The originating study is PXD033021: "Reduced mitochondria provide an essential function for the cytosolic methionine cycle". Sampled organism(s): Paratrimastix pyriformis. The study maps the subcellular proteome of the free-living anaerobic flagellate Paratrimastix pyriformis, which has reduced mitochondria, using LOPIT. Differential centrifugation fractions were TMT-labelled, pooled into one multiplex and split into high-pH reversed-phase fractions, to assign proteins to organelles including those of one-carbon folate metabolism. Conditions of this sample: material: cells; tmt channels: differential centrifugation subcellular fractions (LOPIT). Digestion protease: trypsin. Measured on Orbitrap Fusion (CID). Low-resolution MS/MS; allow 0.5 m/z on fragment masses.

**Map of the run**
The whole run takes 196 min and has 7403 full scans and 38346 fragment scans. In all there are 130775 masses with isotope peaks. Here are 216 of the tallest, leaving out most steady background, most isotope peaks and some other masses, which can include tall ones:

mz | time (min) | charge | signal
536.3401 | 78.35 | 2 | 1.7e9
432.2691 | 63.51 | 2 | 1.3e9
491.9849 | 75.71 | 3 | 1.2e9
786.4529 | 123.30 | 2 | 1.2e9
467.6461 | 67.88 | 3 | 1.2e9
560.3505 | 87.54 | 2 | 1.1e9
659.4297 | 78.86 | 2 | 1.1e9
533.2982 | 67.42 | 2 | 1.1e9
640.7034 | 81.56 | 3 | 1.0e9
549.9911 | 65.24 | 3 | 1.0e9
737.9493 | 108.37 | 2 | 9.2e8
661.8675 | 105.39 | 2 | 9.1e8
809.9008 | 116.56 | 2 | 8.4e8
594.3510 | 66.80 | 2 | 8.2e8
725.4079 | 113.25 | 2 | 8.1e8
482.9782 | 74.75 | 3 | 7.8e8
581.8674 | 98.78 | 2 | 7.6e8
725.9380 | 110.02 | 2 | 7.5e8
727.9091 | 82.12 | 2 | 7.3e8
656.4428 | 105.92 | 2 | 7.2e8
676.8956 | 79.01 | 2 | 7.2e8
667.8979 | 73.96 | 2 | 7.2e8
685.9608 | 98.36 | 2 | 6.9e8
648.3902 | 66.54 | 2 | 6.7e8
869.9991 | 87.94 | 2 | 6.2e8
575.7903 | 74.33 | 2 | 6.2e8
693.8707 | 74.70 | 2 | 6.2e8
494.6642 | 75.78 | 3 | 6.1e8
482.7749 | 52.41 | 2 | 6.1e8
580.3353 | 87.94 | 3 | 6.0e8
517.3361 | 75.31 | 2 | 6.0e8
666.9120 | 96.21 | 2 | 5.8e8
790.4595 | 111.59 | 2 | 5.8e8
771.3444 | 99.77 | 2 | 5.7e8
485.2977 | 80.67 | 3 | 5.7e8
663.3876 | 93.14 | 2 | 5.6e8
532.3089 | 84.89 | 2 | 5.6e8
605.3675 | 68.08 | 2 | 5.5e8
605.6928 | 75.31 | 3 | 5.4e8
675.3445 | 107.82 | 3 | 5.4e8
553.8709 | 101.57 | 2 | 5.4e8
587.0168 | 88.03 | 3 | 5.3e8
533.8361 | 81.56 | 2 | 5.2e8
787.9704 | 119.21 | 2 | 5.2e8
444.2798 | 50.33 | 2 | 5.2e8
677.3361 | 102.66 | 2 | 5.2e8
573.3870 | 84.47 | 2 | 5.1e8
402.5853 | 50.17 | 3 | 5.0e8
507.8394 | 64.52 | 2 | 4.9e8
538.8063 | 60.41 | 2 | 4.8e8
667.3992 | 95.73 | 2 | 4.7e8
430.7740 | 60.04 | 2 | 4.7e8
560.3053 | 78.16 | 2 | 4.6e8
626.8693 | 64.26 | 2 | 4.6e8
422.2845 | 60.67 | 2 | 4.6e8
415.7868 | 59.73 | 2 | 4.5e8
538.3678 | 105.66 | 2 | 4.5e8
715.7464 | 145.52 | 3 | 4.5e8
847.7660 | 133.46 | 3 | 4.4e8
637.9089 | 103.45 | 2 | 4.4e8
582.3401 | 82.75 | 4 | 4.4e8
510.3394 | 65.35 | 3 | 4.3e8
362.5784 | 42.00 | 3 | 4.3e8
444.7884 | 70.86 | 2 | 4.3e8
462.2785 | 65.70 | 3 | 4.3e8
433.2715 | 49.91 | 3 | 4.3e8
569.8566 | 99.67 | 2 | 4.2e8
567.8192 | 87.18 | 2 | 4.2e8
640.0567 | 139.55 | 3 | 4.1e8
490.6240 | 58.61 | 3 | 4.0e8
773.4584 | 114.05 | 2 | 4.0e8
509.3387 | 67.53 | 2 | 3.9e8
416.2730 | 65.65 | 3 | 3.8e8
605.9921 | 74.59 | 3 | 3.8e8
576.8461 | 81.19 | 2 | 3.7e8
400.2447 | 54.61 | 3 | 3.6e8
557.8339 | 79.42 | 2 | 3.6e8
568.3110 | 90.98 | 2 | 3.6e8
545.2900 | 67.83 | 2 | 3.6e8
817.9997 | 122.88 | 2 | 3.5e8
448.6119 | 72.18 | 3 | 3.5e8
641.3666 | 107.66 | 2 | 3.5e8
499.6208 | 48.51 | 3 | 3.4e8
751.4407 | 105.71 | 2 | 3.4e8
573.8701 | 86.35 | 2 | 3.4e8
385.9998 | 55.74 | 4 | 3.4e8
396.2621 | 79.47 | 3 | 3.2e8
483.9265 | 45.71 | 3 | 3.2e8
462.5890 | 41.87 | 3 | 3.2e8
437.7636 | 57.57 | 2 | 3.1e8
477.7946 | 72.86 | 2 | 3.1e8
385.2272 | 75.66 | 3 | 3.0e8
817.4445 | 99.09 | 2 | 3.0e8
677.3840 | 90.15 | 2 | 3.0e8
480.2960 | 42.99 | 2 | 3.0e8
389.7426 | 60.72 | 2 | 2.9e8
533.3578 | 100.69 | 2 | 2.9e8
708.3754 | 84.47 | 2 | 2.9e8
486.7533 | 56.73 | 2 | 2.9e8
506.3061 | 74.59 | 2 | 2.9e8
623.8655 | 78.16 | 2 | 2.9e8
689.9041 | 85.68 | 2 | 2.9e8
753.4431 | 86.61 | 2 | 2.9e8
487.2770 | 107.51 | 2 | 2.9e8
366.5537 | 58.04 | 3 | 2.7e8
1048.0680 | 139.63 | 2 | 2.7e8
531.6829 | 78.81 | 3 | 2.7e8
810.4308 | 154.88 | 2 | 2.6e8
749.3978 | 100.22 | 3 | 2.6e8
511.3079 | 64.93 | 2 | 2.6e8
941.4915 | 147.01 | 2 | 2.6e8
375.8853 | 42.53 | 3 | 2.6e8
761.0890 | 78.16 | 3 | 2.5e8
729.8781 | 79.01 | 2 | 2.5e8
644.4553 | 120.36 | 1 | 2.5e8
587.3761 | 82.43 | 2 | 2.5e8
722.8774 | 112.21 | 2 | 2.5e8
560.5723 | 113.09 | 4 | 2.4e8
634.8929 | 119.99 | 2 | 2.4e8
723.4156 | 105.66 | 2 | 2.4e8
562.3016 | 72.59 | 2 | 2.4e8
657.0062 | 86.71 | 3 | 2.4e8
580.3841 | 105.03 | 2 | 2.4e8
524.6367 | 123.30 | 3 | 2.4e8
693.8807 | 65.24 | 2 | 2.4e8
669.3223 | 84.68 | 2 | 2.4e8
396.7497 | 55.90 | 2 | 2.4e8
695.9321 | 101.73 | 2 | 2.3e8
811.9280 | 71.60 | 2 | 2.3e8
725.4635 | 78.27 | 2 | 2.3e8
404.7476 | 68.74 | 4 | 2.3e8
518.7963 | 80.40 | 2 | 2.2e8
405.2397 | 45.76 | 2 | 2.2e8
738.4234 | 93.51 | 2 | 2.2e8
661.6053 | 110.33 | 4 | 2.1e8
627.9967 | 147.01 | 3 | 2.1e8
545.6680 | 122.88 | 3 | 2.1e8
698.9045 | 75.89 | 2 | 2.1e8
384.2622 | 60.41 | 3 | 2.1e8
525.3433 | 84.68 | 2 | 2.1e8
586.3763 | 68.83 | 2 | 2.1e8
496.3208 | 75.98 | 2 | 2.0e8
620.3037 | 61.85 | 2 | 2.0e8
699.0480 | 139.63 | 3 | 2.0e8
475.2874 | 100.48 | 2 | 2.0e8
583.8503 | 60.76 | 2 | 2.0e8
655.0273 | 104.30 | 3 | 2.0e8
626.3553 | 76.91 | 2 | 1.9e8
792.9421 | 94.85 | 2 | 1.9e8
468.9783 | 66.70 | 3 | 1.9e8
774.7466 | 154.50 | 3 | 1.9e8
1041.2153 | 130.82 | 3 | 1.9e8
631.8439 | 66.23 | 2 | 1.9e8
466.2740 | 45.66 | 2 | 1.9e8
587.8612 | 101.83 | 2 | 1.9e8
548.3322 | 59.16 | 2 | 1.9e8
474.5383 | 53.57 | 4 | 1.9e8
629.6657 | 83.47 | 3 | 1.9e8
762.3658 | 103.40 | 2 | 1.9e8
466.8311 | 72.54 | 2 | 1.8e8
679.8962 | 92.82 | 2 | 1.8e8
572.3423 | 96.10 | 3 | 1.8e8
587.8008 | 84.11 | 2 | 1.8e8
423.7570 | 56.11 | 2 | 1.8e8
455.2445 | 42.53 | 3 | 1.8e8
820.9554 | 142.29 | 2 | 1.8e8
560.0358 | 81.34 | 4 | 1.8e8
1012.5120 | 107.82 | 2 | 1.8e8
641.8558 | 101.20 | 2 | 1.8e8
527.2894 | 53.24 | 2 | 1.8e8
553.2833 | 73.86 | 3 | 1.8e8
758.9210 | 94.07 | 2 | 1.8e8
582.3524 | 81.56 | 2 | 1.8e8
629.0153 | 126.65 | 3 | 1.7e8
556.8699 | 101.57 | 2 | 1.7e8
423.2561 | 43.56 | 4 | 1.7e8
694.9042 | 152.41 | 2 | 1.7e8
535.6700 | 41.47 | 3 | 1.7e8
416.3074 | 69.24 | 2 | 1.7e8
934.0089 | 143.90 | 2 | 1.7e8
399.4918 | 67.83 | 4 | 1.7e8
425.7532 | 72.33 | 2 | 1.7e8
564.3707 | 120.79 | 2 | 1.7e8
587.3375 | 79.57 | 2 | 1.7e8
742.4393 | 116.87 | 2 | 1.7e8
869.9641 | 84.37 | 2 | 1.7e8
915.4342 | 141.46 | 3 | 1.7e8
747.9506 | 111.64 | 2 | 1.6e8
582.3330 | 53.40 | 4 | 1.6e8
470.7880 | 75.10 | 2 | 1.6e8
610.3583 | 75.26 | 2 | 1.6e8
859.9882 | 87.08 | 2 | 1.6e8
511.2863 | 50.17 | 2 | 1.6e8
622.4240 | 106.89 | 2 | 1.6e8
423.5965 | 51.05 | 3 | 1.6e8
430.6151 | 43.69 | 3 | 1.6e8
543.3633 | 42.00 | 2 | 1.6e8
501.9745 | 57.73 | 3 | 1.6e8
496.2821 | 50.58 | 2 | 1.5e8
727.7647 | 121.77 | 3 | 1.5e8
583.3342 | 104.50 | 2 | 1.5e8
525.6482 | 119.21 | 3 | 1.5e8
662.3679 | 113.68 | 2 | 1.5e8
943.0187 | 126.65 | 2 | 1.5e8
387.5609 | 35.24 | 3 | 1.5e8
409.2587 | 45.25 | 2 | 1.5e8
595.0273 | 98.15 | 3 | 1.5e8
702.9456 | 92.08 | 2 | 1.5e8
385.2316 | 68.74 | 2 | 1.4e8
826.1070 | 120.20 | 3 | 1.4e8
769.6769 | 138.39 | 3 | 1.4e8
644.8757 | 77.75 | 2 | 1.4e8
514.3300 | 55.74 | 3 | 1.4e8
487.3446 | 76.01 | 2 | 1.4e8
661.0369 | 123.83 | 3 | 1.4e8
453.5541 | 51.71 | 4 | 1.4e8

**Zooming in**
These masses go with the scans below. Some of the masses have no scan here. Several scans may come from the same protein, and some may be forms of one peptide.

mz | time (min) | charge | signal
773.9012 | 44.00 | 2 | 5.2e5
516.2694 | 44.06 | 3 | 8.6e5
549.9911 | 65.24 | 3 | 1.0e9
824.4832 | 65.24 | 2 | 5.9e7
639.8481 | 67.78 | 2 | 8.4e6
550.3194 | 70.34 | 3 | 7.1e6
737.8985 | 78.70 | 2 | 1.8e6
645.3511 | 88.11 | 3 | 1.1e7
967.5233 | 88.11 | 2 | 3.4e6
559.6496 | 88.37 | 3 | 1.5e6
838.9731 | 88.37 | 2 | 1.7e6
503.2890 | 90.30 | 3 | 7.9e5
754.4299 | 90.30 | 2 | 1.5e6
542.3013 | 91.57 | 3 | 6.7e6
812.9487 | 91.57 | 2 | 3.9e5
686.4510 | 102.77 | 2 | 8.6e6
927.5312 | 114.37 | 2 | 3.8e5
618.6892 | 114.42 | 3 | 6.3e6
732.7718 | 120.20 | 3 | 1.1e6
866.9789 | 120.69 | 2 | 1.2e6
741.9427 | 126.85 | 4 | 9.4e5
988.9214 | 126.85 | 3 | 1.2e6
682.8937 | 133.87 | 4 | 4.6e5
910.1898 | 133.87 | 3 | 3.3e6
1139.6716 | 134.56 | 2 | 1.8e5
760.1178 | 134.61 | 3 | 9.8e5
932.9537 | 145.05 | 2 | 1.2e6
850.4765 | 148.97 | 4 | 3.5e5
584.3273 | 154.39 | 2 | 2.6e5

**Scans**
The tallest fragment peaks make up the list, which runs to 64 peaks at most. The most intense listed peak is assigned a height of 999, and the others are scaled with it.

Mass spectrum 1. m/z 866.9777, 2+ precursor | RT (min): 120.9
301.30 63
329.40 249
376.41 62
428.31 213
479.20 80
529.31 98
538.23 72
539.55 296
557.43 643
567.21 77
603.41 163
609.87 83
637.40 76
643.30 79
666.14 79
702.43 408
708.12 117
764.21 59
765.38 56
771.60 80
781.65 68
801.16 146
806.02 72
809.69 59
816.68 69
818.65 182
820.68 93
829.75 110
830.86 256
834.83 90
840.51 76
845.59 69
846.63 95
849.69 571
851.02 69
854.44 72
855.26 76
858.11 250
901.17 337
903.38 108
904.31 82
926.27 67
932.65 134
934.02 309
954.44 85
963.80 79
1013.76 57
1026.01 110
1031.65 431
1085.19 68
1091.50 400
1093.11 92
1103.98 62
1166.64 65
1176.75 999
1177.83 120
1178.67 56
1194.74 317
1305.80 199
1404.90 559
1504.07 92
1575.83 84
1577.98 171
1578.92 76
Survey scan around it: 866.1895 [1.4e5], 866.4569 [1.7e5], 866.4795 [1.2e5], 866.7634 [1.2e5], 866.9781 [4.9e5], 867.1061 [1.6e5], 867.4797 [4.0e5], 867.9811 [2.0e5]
Identified fragments:
702.43	y6+
932.65	y8+
1176.75	y10+
1305.80	y11+
1404.90	y12+
329.40	b1+
428.31	b2+
557.43	b3+
1031.65	b7+
1194.74	b8+
1013.76	b7-H2O+
301.30	a1+
539.55	y5+ or b3-H2O+
858.11	prec-H2O++
1177.83	y10+ isotope
Plausible peptides:
#1 [+229.1629]-VVEPFTEYPPLGR, high
Source protein: Elongation factor 1-alpha (PAPYR_8223, A0ABQ8UB07)

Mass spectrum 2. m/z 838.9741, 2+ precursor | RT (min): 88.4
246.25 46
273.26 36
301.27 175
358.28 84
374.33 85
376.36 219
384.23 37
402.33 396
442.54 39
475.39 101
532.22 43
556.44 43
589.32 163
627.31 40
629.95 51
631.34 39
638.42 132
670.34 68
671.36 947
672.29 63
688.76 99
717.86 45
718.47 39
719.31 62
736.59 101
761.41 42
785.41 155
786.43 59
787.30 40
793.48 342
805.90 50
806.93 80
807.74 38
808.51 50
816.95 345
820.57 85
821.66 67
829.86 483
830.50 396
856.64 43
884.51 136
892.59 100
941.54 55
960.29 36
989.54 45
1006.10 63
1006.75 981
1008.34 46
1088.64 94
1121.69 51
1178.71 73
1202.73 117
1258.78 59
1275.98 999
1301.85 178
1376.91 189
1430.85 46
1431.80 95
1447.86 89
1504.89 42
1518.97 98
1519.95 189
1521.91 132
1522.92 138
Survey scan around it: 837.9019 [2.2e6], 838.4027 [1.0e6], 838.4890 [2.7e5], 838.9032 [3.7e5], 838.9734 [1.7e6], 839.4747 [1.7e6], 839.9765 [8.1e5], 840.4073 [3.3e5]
Identified fragments:
376.36	y1+
475.39	y2+
589.32	y3+
736.59	y4+
793.48	y5+
892.59	y6+
1006.75	y7+
1121.69	y8+
1178.71	y9+
1275.98	y10+
638.42	y10++
1376.91	y11+
688.76	y11++
301.27	b1+
402.33	b2+
556.44	b4+
671.36	b5+
785.41	b6+
884.51	b7+
941.54	b8+
1088.64	b9+
1202.73	b10+
1301.85	b11+
358.28	y1-H2O+
718.47	y4-H2O+
989.54	y7-NH3+
1258.78	y10-NH3+
384.23	b2-H2O+
273.26	a1+
374.33	a2+
856.64	a7+
829.86	prec-H2O++
672.29	b5+ isotope
786.43	b6+ isotope
Plausible peptides:
#1 [+229.1629]-ATPGDNVGFNVK[+229.1629], high
Source protein: Elongation factor 1-alpha (PAPYR_8223, A0ABQ8UB07)

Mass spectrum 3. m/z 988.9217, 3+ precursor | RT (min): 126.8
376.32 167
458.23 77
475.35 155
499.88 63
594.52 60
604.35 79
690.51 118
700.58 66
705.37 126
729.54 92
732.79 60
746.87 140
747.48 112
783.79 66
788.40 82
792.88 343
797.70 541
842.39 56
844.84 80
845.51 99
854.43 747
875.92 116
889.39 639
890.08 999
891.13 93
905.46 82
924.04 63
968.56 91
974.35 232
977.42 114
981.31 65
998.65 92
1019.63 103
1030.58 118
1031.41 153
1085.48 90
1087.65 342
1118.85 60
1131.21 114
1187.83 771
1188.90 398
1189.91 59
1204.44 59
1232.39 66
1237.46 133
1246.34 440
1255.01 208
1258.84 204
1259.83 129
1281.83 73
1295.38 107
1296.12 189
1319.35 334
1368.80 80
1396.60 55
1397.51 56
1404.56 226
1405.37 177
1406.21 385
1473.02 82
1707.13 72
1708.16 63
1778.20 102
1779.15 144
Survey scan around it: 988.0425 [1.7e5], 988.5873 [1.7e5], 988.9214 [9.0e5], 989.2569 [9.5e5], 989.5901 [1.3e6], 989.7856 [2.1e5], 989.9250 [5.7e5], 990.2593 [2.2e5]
Identified fragments:
376.32	y1+
475.35	y2+
604.35	y3+
705.37	y4+
905.46	y6+
1019.63	y7+
1187.83	y9+
594.52	y9++
1258.84	y10+
1473.02	y12+
1118.85	y19++
458.23	b2+
729.54	b5+
842.39	b6+
998.65	b7+
499.88	b7++
690.51	b11++
797.70	b13++
1707.13	b14+
854.43	b14++
1778.20	b15+
889.39	b15++
1030.58	b18++
1087.65	b19++
1295.38	b23++
845.51	b14-H2O++ or b14-NH3++
1188.90	y9+ isotope
1259.83	y10+ isotope
1708.16	b14+ isotope
Plausible peptides:
#1 [+229.1629]-VETGILRPGQVITIAPANLSTEVK[+229.1629], high
Source protein: Elongation factor 1-alpha (PAPYR_8223, A0ABQ8UB07)

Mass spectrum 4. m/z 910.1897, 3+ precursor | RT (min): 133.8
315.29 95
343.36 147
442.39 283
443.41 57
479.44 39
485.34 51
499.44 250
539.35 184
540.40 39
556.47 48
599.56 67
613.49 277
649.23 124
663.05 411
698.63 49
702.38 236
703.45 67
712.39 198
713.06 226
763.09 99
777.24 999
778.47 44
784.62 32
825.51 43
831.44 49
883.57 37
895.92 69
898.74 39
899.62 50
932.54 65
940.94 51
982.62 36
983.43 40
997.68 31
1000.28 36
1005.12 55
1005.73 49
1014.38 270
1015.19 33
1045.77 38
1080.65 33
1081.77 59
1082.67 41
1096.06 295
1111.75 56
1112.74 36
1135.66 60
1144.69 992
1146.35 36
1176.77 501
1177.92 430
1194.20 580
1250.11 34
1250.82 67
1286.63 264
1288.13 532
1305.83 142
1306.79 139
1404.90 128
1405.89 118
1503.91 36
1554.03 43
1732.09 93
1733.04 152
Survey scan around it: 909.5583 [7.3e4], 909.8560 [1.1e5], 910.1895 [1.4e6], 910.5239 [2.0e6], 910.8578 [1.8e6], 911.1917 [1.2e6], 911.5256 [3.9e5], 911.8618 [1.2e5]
Compared with scan 1, this peptide measures about 995.61 Da heavier. Shared peaks include scan 1's y6+, y8+, y10+, y11+ and y12+.
Identified fragments:
702.38	y6+
831.44	y7+
932.54	y8+
1176.77	y10+
1305.83	y11+
1404.90	y12+
1503.91	y13+
1732.09	y15+
343.36	b1+
997.68	b5+
499.44	b5++
613.49	b7++
663.05	b8++
712.39	b9++
777.24	b10++
825.51	b11++
1014.38	b14++
315.29	a1+
442.39	y4+ or b2+
539.35	y5+ or b3+
1096.06	b15++ or y17++
703.45	y6+ isotope
1177.92	y10+ isotope
1306.79	y11+ isotope
1405.89	y12+ isotope
Plausible peptides:
#1 [+229.1629]-IVPTK[+229.1629]PMVVEPFTEYPPLGR, high
Source protein: Elongation factor 1-alpha (PAPYR_8223, A0ABQ8UB07)

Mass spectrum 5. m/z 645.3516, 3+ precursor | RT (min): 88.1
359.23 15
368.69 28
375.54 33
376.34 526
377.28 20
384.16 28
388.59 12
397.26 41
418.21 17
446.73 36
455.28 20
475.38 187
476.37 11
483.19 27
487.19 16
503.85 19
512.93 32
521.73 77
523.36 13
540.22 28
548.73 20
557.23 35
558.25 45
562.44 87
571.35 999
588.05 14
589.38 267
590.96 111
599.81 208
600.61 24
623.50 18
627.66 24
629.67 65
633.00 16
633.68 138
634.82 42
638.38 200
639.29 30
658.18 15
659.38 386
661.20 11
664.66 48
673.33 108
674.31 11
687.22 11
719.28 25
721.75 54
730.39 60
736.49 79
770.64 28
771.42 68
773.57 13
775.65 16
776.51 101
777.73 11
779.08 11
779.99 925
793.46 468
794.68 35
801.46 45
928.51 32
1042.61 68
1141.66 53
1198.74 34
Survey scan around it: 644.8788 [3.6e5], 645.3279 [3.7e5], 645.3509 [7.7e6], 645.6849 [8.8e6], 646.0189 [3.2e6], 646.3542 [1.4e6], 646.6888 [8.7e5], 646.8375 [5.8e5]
Against scan 2, the neutral mass is about 257.10 Da heavier. Recurring here: scan 2's y1+, y2+, y3+, y4+, y5+ and y10++. Shifted by that mass: scan 2's b1+ to 558.25 (b3+ here), b2+ to 659.38 (b4+ here), b5+ to 928.51 (b7+ here), b6+ to 1042.61 (b8+ here), b7+ to 1141.66 (b9+ here).
Identified fragments:
376.34	y1+
475.38	y2+
589.38	y3+
736.49	y4+
793.46	y5+
397.26	y5++
638.38	y10++
558.25	b3+
659.38	b4+
928.51	b7+
1042.61	b8+
521.73	b8++
1141.66	b9+
571.35	b9++
1198.74	b10+
599.81	b10++
673.33	b11++
730.39	b12++
779.99	b13++
776.51	y5-NH3+
562.44	b9-H2O++
590.96	b10-H2O++
377.28	y1+ isotope
476.37	y2+ isotope
Plausible peptides:
#1 [+229.1629]-EQATPGDNVGFNVK[+229.1629], high
Source protein: Elongation factor 1-alpha (PAPYR_8223, A0ABQ8UB07)

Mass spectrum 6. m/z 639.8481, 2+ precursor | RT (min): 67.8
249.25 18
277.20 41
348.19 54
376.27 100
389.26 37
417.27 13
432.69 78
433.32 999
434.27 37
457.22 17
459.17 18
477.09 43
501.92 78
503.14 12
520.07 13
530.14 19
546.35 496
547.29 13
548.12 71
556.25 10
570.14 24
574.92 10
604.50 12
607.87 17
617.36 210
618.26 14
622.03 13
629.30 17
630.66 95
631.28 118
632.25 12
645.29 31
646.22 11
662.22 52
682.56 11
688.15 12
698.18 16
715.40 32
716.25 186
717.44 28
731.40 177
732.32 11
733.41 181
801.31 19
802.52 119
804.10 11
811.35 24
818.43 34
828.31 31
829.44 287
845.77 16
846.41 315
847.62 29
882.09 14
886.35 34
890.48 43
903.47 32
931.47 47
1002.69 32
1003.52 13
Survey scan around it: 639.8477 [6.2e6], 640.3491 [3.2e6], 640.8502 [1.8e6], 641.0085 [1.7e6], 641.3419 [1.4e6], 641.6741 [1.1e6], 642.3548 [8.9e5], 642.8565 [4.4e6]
Identified fragments:
376.27	y1+
433.32	y2+
546.35	y3+
617.36	y4+
731.40	y5+
802.52	y6+
931.47	y7+
1002.69	y8+
501.92	y8++
277.20	b2+
348.19	b3+
477.09	b4+
548.12	b5+
662.22	b6+
733.41	b7+
846.41	b8+
903.47	b9+
645.29	b6-NH3+
715.40	b7-H2O+
716.25	b7-NH3+
828.31	b8-H2O+
829.44	b8-NH3+
886.35	b9-NH3+
818.43	a8+
630.66	prec-H2O++
434.27	y2+ isotope
547.29	y3+ isotope
618.26	y4+ isotope
646.22	b6-NH3+ isotope
717.44	b7-NH3+ isotope
732.32	y5+ isotope
1003.52	y8+ isotope
Plausible peptides:
#1 FEAEANAIGK[+229.1629], high
Source protein: Elongation factor 1-alpha (PAPYR_8223, A0ABQ8UB07)

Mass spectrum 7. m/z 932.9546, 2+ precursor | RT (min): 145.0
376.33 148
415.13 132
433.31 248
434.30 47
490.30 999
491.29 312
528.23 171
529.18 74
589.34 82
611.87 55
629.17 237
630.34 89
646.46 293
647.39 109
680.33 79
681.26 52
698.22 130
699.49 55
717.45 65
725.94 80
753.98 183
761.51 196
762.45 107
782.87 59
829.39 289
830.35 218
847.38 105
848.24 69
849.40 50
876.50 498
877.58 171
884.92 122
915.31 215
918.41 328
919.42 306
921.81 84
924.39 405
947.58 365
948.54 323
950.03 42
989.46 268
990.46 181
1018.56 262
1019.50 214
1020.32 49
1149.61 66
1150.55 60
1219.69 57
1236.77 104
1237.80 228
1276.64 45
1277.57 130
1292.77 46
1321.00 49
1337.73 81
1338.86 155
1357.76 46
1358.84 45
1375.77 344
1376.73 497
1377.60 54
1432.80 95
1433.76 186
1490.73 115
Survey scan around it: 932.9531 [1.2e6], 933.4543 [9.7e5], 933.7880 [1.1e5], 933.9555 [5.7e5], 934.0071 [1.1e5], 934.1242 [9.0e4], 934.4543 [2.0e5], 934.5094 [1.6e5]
Identified fragments:
433.31	y3+
490.30	y4+
646.46	y5+
717.45	y6+
1433.76	y12+
761.51	b5+
1219.69	b9+
1375.77	b10+
1432.80	b11+
699.49	y6-H2O+
1357.76	b10-H2O+
924.39	prec-H2O++
434.30	y3+ isotope
491.29	y4+ isotope
647.39	y5+ isotope
762.45	b5+ isotope
Plausible peptides:
#1 [+229.1629]-MAEAEARC[+57.0215]ARGEER, very low
Source protein: Uncharacterized protein (PAPYR_7770, A0ABQ8UFE2), if the peptide is right

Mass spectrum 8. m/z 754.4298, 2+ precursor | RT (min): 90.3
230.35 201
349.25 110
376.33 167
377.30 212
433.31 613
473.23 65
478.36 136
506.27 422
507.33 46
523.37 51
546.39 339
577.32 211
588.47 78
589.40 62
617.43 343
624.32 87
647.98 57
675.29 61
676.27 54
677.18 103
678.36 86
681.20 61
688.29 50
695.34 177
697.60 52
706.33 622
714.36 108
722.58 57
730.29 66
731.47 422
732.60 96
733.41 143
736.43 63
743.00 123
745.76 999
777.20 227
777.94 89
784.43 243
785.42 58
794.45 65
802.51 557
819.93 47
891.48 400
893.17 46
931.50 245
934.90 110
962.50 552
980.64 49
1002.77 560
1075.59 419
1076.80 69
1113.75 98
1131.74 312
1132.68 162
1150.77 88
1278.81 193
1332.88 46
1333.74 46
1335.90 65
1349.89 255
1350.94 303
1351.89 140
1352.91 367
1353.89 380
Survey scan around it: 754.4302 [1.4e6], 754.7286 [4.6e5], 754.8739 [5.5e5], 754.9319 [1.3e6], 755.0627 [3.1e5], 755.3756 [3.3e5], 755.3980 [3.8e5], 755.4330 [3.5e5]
Relative to scan 6, this peptide measures about 229.16 Da heavier. Recurring here: that scan's y1+, y2+, y3+, y4+, y5+, y6+, y7+ and y8+. Shifted by that mass: scan 6's b2+ to 506.27, b3+ to 577.32, b4+ to 706.33, b6+ to 891.48, b7+ to 962.50.
Identified fragments:
376.33	y1+
433.31	y2+
546.39	y3+
617.43	y4+
731.47	y5+
802.51	y6+
931.50	y7+
1002.77	y8+
1131.74	y9+
377.30	b1+
506.27	b2+
577.32	b3+
706.33	b4+
891.48	b6+
962.50	b7+
1075.59	b8+
714.36	y5-NH3+
688.29	b4-H2O+
349.25	a1+
478.36	a2+
745.76	prec-H2O++
507.33	b2+ isotope
732.60	y5+ isotope
Plausible peptides:
#1 [+229.1629]-FEAEANAIGK[+229.1629], high
Source protein: Elongation factor 1-alpha (PAPYR_8223, A0ABQ8UB07)

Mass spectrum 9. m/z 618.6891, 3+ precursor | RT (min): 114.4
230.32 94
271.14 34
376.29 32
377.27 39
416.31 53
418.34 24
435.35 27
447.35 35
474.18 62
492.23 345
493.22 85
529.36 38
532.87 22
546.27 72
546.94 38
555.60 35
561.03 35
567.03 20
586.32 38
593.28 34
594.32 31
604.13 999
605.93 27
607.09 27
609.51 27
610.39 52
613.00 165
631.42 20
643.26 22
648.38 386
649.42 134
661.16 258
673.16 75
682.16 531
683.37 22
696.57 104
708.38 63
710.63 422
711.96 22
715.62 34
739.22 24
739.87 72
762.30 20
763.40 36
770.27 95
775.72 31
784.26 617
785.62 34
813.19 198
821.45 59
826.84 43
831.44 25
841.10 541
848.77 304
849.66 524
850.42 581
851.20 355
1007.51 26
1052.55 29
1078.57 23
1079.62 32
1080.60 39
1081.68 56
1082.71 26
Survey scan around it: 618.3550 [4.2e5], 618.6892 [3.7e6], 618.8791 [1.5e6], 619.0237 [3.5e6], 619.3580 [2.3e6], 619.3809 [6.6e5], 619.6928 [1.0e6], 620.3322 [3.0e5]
Identified fragments:
435.35	y3+
648.38	y5+
763.40	y6+
561.03	y7++
682.16	y9++
377.27	b1+
492.23	b2+
604.13	b6++
661.16	b7++
710.63	b8++
784.26	b9++
271.14	y2-NH3+
593.28	a3+
613.00	prec-H2O+++
493.22	b2+ isotope
649.42	y5+ isotope
Plausible peptides:
#1 [+229.1629]-FDEIK[+229.1629]DNVFIR, high
Source protein: Elongation factor 1-alpha (PAPYR_8223, A0ABQ8UB07)

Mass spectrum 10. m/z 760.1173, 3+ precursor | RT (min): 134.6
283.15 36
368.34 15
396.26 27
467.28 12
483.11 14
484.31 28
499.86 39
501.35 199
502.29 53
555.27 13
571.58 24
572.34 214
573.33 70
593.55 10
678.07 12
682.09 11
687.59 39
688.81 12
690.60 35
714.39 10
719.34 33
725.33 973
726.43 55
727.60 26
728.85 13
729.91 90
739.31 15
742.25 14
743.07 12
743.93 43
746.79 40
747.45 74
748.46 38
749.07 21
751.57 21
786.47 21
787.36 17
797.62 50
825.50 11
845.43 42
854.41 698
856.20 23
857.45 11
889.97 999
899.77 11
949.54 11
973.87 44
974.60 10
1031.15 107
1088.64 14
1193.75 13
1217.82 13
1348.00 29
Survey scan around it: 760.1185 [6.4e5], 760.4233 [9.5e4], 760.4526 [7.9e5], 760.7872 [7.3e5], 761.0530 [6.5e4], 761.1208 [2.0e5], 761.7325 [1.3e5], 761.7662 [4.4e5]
Against scan 3, the neutral mass is about 686.41 Da lighter. Shared peaks include scan 3's b11++, b13++ and b14++. Moved by the same mass: scan 3's y9+ to 501.35 (y5+ here), y10+ to 572.34 (y6+ here), y12+ to 786.47 (y8+ here).
Identified fragments:
501.35	y5+
572.34	y6+
786.47	y8+
719.34	y14++
690.60	b11++
797.62	b13++
854.41	b14++
889.97	b15++
973.87	b17++
484.31	y5-NH3+
502.29	y5+ isotope
573.33	y6+ isotope
Plausible peptides:
#1 [+229.1629]-VETGILRPGQVITIAPANLS, fairly high
Source protein: Elongation factor 1-alpha (PAPYR_8223, A0ABQ8UB07)

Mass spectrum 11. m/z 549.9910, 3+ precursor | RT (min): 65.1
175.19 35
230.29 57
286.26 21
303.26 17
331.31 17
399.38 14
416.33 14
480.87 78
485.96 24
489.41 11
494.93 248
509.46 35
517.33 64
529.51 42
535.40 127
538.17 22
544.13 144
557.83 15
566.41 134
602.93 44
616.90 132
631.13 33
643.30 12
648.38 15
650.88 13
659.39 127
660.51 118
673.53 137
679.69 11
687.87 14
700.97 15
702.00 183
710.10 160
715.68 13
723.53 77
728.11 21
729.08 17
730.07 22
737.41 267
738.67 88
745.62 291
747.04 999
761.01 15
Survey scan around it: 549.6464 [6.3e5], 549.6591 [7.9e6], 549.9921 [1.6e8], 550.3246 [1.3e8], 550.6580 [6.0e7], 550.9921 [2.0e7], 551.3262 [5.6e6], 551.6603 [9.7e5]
Identified fragments:
175.19	y1+
509.46	y7++
566.41	y8++
659.39	y10++
517.33	b3+
494.93	b5++
616.90	b7++
673.53	b8++
702.00	b9++
737.41	b10++
286.26	y3-NH3+
485.96	b5-H2O++
Plausible peptides:
#1 [+229.1629]-TGENK[+229.1629]PFLGAR, high
Source protein: Elongation factor 1-alpha (PAPYR_8223, A0ABQ8UB07)

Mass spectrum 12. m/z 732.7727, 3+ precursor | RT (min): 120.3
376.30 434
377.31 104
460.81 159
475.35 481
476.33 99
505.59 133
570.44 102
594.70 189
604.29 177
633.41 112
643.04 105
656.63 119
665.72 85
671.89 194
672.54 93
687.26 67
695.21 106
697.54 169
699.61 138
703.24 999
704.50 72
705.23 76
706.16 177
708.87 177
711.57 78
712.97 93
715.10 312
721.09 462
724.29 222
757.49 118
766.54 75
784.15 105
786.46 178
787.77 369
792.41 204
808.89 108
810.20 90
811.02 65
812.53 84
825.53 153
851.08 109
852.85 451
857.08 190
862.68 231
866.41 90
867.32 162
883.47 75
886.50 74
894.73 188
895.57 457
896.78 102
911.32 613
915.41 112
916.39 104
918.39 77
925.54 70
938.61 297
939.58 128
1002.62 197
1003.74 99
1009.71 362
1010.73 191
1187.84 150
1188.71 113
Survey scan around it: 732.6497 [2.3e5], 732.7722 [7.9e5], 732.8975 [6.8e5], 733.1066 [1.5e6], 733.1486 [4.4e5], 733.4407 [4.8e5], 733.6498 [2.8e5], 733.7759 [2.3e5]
Relative to scan 3, this peptide measures about 768.45 Da lighter. Recurring here: scan 3's y1+, y2+, y3+, y4+, y9+ and y9++. Moved by the same mass, divided by the ion's charge: that scan's b14+ to 938.61 (b7+ here), b15+ to 1009.71 (b8+ here), b15++ to 505.59 (b8++ here), b19++ to 703.24 (b12++ here), b23++ to 911.32 (b16++ here).
Identified fragments:
376.30	y1+
475.35	y2+
604.29	y3+
705.23	y4+
792.41	y5+
1187.84	y9+
594.70	y9++
724.29	b5+
825.53	b6+
938.61	b7+
1009.71	b8+
505.59	b8++
703.24	b12++
911.32	b16++
687.26	y4-H2O+
1002.62	y7-NH3+
852.85	b15-H2O++
377.31	y1+ isotope
476.33	y2+ isotope
939.58	b7+ isotope
1003.74	y7-NH3+ isotope
1010.73	b8+ isotope
1188.71	y9+ isotope
Plausible peptides:
#1 [+229.1629]-PGQVITIAPANLSTEVK[+229.1629], high
Source protein: Elongation factor 1-alpha (PAPYR_8223, A0ABQ8UB07)

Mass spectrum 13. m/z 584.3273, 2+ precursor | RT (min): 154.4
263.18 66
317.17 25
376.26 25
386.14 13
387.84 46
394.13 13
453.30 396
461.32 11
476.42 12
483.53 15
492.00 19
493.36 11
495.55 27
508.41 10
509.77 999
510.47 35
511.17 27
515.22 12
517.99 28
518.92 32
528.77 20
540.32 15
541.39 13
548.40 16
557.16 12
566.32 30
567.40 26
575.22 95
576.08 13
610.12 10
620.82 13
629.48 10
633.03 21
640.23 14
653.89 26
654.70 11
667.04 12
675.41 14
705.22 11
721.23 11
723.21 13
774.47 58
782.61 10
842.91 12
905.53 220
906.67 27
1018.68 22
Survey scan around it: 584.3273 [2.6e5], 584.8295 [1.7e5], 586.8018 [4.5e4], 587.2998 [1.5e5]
Identified fragments:
263.18	y2+
905.53	b6+
1018.68	b7+
376.26	y3-H2O+
575.22	prec-H2O++
906.67	b6+ isotope
Plausible peptides:
#1 [+229.1629]-FVAQVMIM, high
Source protein: Elongation factor 1-alpha (PAPYR_8223, A0ABQ8UB07)

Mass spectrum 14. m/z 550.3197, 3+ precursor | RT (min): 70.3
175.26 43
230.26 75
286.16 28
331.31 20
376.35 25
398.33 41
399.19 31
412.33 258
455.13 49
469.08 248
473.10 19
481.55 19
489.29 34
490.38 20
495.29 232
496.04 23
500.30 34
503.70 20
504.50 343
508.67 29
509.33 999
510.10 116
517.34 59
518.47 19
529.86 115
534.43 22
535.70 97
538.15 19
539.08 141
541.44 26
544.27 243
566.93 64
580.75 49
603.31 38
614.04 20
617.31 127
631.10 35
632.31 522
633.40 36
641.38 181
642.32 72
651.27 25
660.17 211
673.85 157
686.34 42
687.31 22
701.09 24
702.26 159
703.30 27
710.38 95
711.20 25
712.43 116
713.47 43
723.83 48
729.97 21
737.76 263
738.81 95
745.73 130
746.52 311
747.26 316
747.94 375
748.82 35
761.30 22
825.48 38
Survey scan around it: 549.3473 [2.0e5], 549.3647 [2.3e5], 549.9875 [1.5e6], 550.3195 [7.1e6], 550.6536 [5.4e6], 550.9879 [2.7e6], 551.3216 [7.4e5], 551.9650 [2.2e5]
Against scan 11, this peptide measures about 0.99 Da heavier. The peaks in common include that scan's b3+, b5++, b7++, b8++, b9++, b10++, y1+ and y7++.
Identified fragments:
175.26	y1+
509.33	y7++
566.93	y8++
331.31	b1+
517.34	b3+
632.31	b4+
495.29	b5++
617.31	b7++
673.85	b8++
702.26	b9++
737.76	b10++
286.16	y3-NH3+
489.29	a3+
660.17	y10++ or y6+
518.47	b3+ isotope
633.40	b4+ isotope
Plausible peptides:
#1 [+229.1629]-TGEN[+0.9840]K[+229.1629]PFLGAR, high
Source protein: Elongation factor 1-alpha (PAPYR_8223, A0ABQ8UB07)

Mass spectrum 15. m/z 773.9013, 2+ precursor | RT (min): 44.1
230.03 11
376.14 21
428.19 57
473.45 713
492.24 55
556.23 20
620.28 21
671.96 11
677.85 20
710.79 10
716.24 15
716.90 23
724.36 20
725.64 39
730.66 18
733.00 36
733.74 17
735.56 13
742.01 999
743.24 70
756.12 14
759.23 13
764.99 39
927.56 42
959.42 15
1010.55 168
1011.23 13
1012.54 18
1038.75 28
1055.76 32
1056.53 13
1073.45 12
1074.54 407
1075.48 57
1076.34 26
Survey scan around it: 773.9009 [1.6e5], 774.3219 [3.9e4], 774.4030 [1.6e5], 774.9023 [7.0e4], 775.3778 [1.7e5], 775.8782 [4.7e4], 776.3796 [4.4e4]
Identified fragments:
376.14	y1+
473.45	y2+
927.56	y6+
1055.76	y7+
492.24	b2+
620.28	b3+
1074.54	b7+
1038.75	y7-NH3+
764.99	prec-H2O++
1075.48	b7+ isotope
Plausible peptides:
#1 [+229.1629]-M[+15.9949]DQPNQDPK[+229.1629], high
Source protein: Elongation factor 1-alpha (PAPYR_8223, A0ABQ8UB07)

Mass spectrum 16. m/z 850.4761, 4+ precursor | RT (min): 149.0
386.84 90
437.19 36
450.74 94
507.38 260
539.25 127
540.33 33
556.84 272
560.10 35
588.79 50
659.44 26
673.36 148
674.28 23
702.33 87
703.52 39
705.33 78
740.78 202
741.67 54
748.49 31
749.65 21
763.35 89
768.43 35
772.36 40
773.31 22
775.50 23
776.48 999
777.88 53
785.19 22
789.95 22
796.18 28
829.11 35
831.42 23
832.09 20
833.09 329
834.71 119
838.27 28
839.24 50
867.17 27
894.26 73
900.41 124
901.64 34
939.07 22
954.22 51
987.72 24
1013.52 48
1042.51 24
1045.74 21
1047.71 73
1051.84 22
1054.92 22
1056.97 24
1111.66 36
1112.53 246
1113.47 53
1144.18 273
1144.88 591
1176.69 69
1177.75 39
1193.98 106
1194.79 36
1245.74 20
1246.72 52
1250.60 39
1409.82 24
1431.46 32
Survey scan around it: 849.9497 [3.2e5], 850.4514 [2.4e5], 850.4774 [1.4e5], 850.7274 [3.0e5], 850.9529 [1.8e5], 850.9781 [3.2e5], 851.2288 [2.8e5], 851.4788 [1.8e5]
Relative to scan 4, the neutral mass is about 670.33 Da heavier. Recurring here: that scan's y6+, y7+ and y10+. Moved by the same mass, divided by the ion's charge: scan 4's b1+ to 1013.52 (b8+ here), b5++ to 834.71 (b12++ here), b9++ to 1047.71 (b16++ here).
Identified fragments:
539.25	y5+
702.33	y6+
831.42	y7+
1176.69	y10+
588.79	y10++
1144.18	y18++
763.35	y18+++
1193.98	y19++
673.36	b5+
772.36	b6+
386.84	b6++
900.41	b7+
450.74	b7++
1013.52	b8+
507.38	b8++
1112.53	b9+
556.84	b9++
834.71	b12++
1047.71	b16++
674.28	b5+ isotope
703.52	y6+ isotope
773.31	b6+ isotope
1113.47	b9+ isotope
1177.75	y10+ isotope
Plausible peptides:
#1 [+229.1629]-GDSALVQIVPTK[+229.1629]PMVVEPFTEYPPLGR, high
Source protein: Elongation factor 1-alpha (PAPYR_8223, A0ABQ8UB07)

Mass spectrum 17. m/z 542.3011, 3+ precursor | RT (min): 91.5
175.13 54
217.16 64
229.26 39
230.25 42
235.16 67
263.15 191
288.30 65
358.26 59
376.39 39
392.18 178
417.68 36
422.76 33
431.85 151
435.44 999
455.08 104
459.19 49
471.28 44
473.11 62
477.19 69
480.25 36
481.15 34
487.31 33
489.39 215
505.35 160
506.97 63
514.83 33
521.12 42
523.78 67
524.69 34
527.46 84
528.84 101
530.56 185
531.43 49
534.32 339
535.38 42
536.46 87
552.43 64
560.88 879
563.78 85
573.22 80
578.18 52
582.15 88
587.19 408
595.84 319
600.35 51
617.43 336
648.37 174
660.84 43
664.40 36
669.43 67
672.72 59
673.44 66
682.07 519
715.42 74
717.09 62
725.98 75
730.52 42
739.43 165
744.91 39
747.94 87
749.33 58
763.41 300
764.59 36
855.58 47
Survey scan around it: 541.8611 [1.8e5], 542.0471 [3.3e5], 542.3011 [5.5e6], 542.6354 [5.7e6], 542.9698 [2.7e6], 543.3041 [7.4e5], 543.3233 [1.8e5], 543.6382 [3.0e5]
Compared with scan 9, the neutral mass is about 229.16 Da lighter. The peaks in common include scan 9's y3+, y5+, y6+, y7++ and y9++. Moved by the same mass, divided by the ion's charge: scan 9's b2+ to 263.15, b6++ to 489.39, b8++ to 595.84, b9++ to 669.43.
Identified fragments:
175.13	y1+
288.30	y2+
435.44	y3+
534.32	y4+
648.37	y5+
763.41	y6+
560.88	y7++
617.43	y8++
682.07	y9++
455.08	y9+++
739.43	y10++
263.15	b2+
392.18	b3+
505.35	b4+
431.85	b5++
489.39	b6++
595.84	b8++
669.43	b9++
725.98	b10++
235.16	a2+
536.46	prec-H2O+++
535.38	y4+ isotope
764.59	y6+ isotope
Plausible peptides:
#1 FDEIK[+229.1629]DNVFIR, high
Source protein: Elongation factor 1-alpha (PAPYR_8223, A0ABQ8UB07)

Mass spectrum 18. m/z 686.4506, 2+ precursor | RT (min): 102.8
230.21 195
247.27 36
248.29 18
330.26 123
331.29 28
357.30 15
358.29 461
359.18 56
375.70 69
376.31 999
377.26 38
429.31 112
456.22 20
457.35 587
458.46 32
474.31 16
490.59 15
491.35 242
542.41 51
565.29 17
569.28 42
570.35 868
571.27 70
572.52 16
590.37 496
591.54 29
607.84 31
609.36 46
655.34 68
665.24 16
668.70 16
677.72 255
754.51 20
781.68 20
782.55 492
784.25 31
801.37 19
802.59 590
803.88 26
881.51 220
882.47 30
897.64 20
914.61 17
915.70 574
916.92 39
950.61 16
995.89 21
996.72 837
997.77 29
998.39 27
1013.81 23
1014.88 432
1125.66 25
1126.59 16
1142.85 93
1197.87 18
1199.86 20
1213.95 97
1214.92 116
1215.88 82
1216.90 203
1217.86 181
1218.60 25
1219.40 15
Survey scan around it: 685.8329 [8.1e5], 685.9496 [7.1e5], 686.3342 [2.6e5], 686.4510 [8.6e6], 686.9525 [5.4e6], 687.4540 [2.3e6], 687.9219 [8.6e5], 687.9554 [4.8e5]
Identified fragments:
376.31	y1+
491.35	y2+
590.37	y3+
802.59	y5+
915.70	y6+
1014.88	y7+
358.29	b1+
457.35	b2+
570.35	b3+
782.55	b5+
881.51	b6+
996.72	b7+
330.26	a1+
429.31	a2+
542.41	a3+
677.72	prec-H2O++
359.18	b1+ isotope
377.26	y1+ isotope
571.27	b3+ isotope
591.54	y3+ isotope
882.47	b6+ isotope
Plausible peptides:
#1 [+229.1629]-QVILVVN[+0.9840]K[+229.1629], high
Source protein: Elongation factor 1-alpha (PAPYR_8223, A0ABQ8UB07)

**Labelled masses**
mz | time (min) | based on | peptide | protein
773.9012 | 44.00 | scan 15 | [+229.1629]-M[+15.9949]DQPNQDPK[+229.1629] | Elongation factor 1-alpha (A0ABQ8UB07)
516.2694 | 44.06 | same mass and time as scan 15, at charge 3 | [+229.1629]-M[+15.9949]DQPNQDPK[+229.1629] | Elongation factor 1-alpha (A0ABQ8UB07)
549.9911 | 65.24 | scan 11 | [+229.1629]-TGENK[+229.1629]PFLGAR | Elongation factor 1-alpha (A0ABQ8UB07)
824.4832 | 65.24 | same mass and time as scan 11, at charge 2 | [+229.1629]-TGENK[+229.1629]PFLGAR | Elongation factor 1-alpha (A0ABQ8UB07)
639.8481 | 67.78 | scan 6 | FEAEANAIGK[+229.1629] | Elongation factor 1-alpha (A0ABQ8UB07)
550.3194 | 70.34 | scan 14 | [+229.1629]-TGEN[+0.9840]K[+229.1629]PFLGAR | Elongation factor 1-alpha (A0ABQ8UB07)
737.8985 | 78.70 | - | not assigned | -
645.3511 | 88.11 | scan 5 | [+229.1629]-EQATPGDNVGFNVK[+229.1629] | Elongation factor 1-alpha (A0ABQ8UB07)
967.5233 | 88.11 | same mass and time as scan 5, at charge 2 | [+229.1629]-EQATPGDNVGFNVK[+229.1629] | Elongation factor 1-alpha (A0ABQ8UB07)
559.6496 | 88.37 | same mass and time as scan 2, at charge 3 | [+229.1629]-ATPGDNVGFNVK[+229.1629] | Elongation factor 1-alpha (A0ABQ8UB07)
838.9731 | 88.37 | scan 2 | [+229.1629]-ATPGDNVGFNVK[+229.1629] | Elongation factor 1-alpha (A0ABQ8UB07)
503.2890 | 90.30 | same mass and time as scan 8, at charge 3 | [+229.1629]-FEAEANAIGK[+229.1629] | Elongation factor 1-alpha (A0ABQ8UB07)
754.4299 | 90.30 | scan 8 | [+229.1629]-FEAEANAIGK[+229.1629] | Elongation factor 1-alpha (A0ABQ8UB07)
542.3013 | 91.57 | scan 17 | FDEIK[+229.1629]DNVFIR | Elongation factor 1-alpha (A0ABQ8UB07)
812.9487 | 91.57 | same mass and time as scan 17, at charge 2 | FDEIK[+229.1629]DNVFIR | Elongation factor 1-alpha (A0ABQ8UB07)
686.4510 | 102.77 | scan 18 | [+229.1629]-QVILVVN[+0.9840]K[+229.1629] | Elongation factor 1-alpha (A0ABQ8UB07)
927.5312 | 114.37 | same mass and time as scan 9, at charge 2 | [+229.1629]-FDEIK[+229.1629]DNVFIR | Elongation factor 1-alpha (A0ABQ8UB07)
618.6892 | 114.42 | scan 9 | [+229.1629]-FDEIK[+229.1629]DNVFIR | Elongation factor 1-alpha (A0ABQ8UB07)
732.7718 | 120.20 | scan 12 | [+229.1629]-PGQVITIAPANLSTEVK[+229.1629] | Elongation factor 1-alpha (A0ABQ8UB07)
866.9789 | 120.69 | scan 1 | [+229.1629]-VVEPFTEYPPLGR | Elongation factor 1-alpha (A0ABQ8UB07)
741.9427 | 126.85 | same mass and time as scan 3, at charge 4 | [+229.1629]-VETGILRPGQVITIAPANLSTEVK[+229.1629] | Elongation factor 1-alpha (A0ABQ8UB07)
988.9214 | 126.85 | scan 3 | [+229.1629]-VETGILRPGQVITIAPANLSTEVK[+229.1629] | Elongation factor 1-alpha (A0ABQ8UB07)
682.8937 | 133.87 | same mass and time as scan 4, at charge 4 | [+229.1629]-IVPTK[+229.1629]PMVVEPFTEYPPLGR | Elongation factor 1-alpha (A0ABQ8UB07)
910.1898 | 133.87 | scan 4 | [+229.1629]-IVPTK[+229.1629]PMVVEPFTEYPPLGR | Elongation factor 1-alpha (A0ABQ8UB07)
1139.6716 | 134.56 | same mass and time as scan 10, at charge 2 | [+229.1629]-VETGILRPGQVITIAPANLS | Elongation factor 1-alpha (A0ABQ8UB07)
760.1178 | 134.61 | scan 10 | [+229.1629]-VETGILRPGQVITIAPANLS | Elongation factor 1-alpha (A0ABQ8UB07)
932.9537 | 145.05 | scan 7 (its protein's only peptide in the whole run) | [+229.1629]-MAEAEARC[+57.0215]ARGEER (only a guess) | Uncharacterized protein (A0ABQ8UFE2), if the peptide is right (rests on one peptide)
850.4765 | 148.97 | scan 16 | [+229.1629]-GDSALVQIVPTK[+229.1629]PMVVEPFTEYPPLGR | Elongation factor 1-alpha (A0ABQ8UB07)
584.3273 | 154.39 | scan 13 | [+229.1629]-FVAQVMIM | Elongation factor 1-alpha (A0ABQ8UB07)

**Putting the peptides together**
- Scans 1, 2, 3, 4, 5, 6, 8, 9, 10, 11, 12, 13, 14, 15, 16, 17 and 18: 14 peptides of Elongation factor 1-alpha (PAPYR_8223, A0ABQ8UB07). These scans cover residues 42-51, 147-185, 263-286, 296-309, 336-343 and 393-419 of its 455 residues.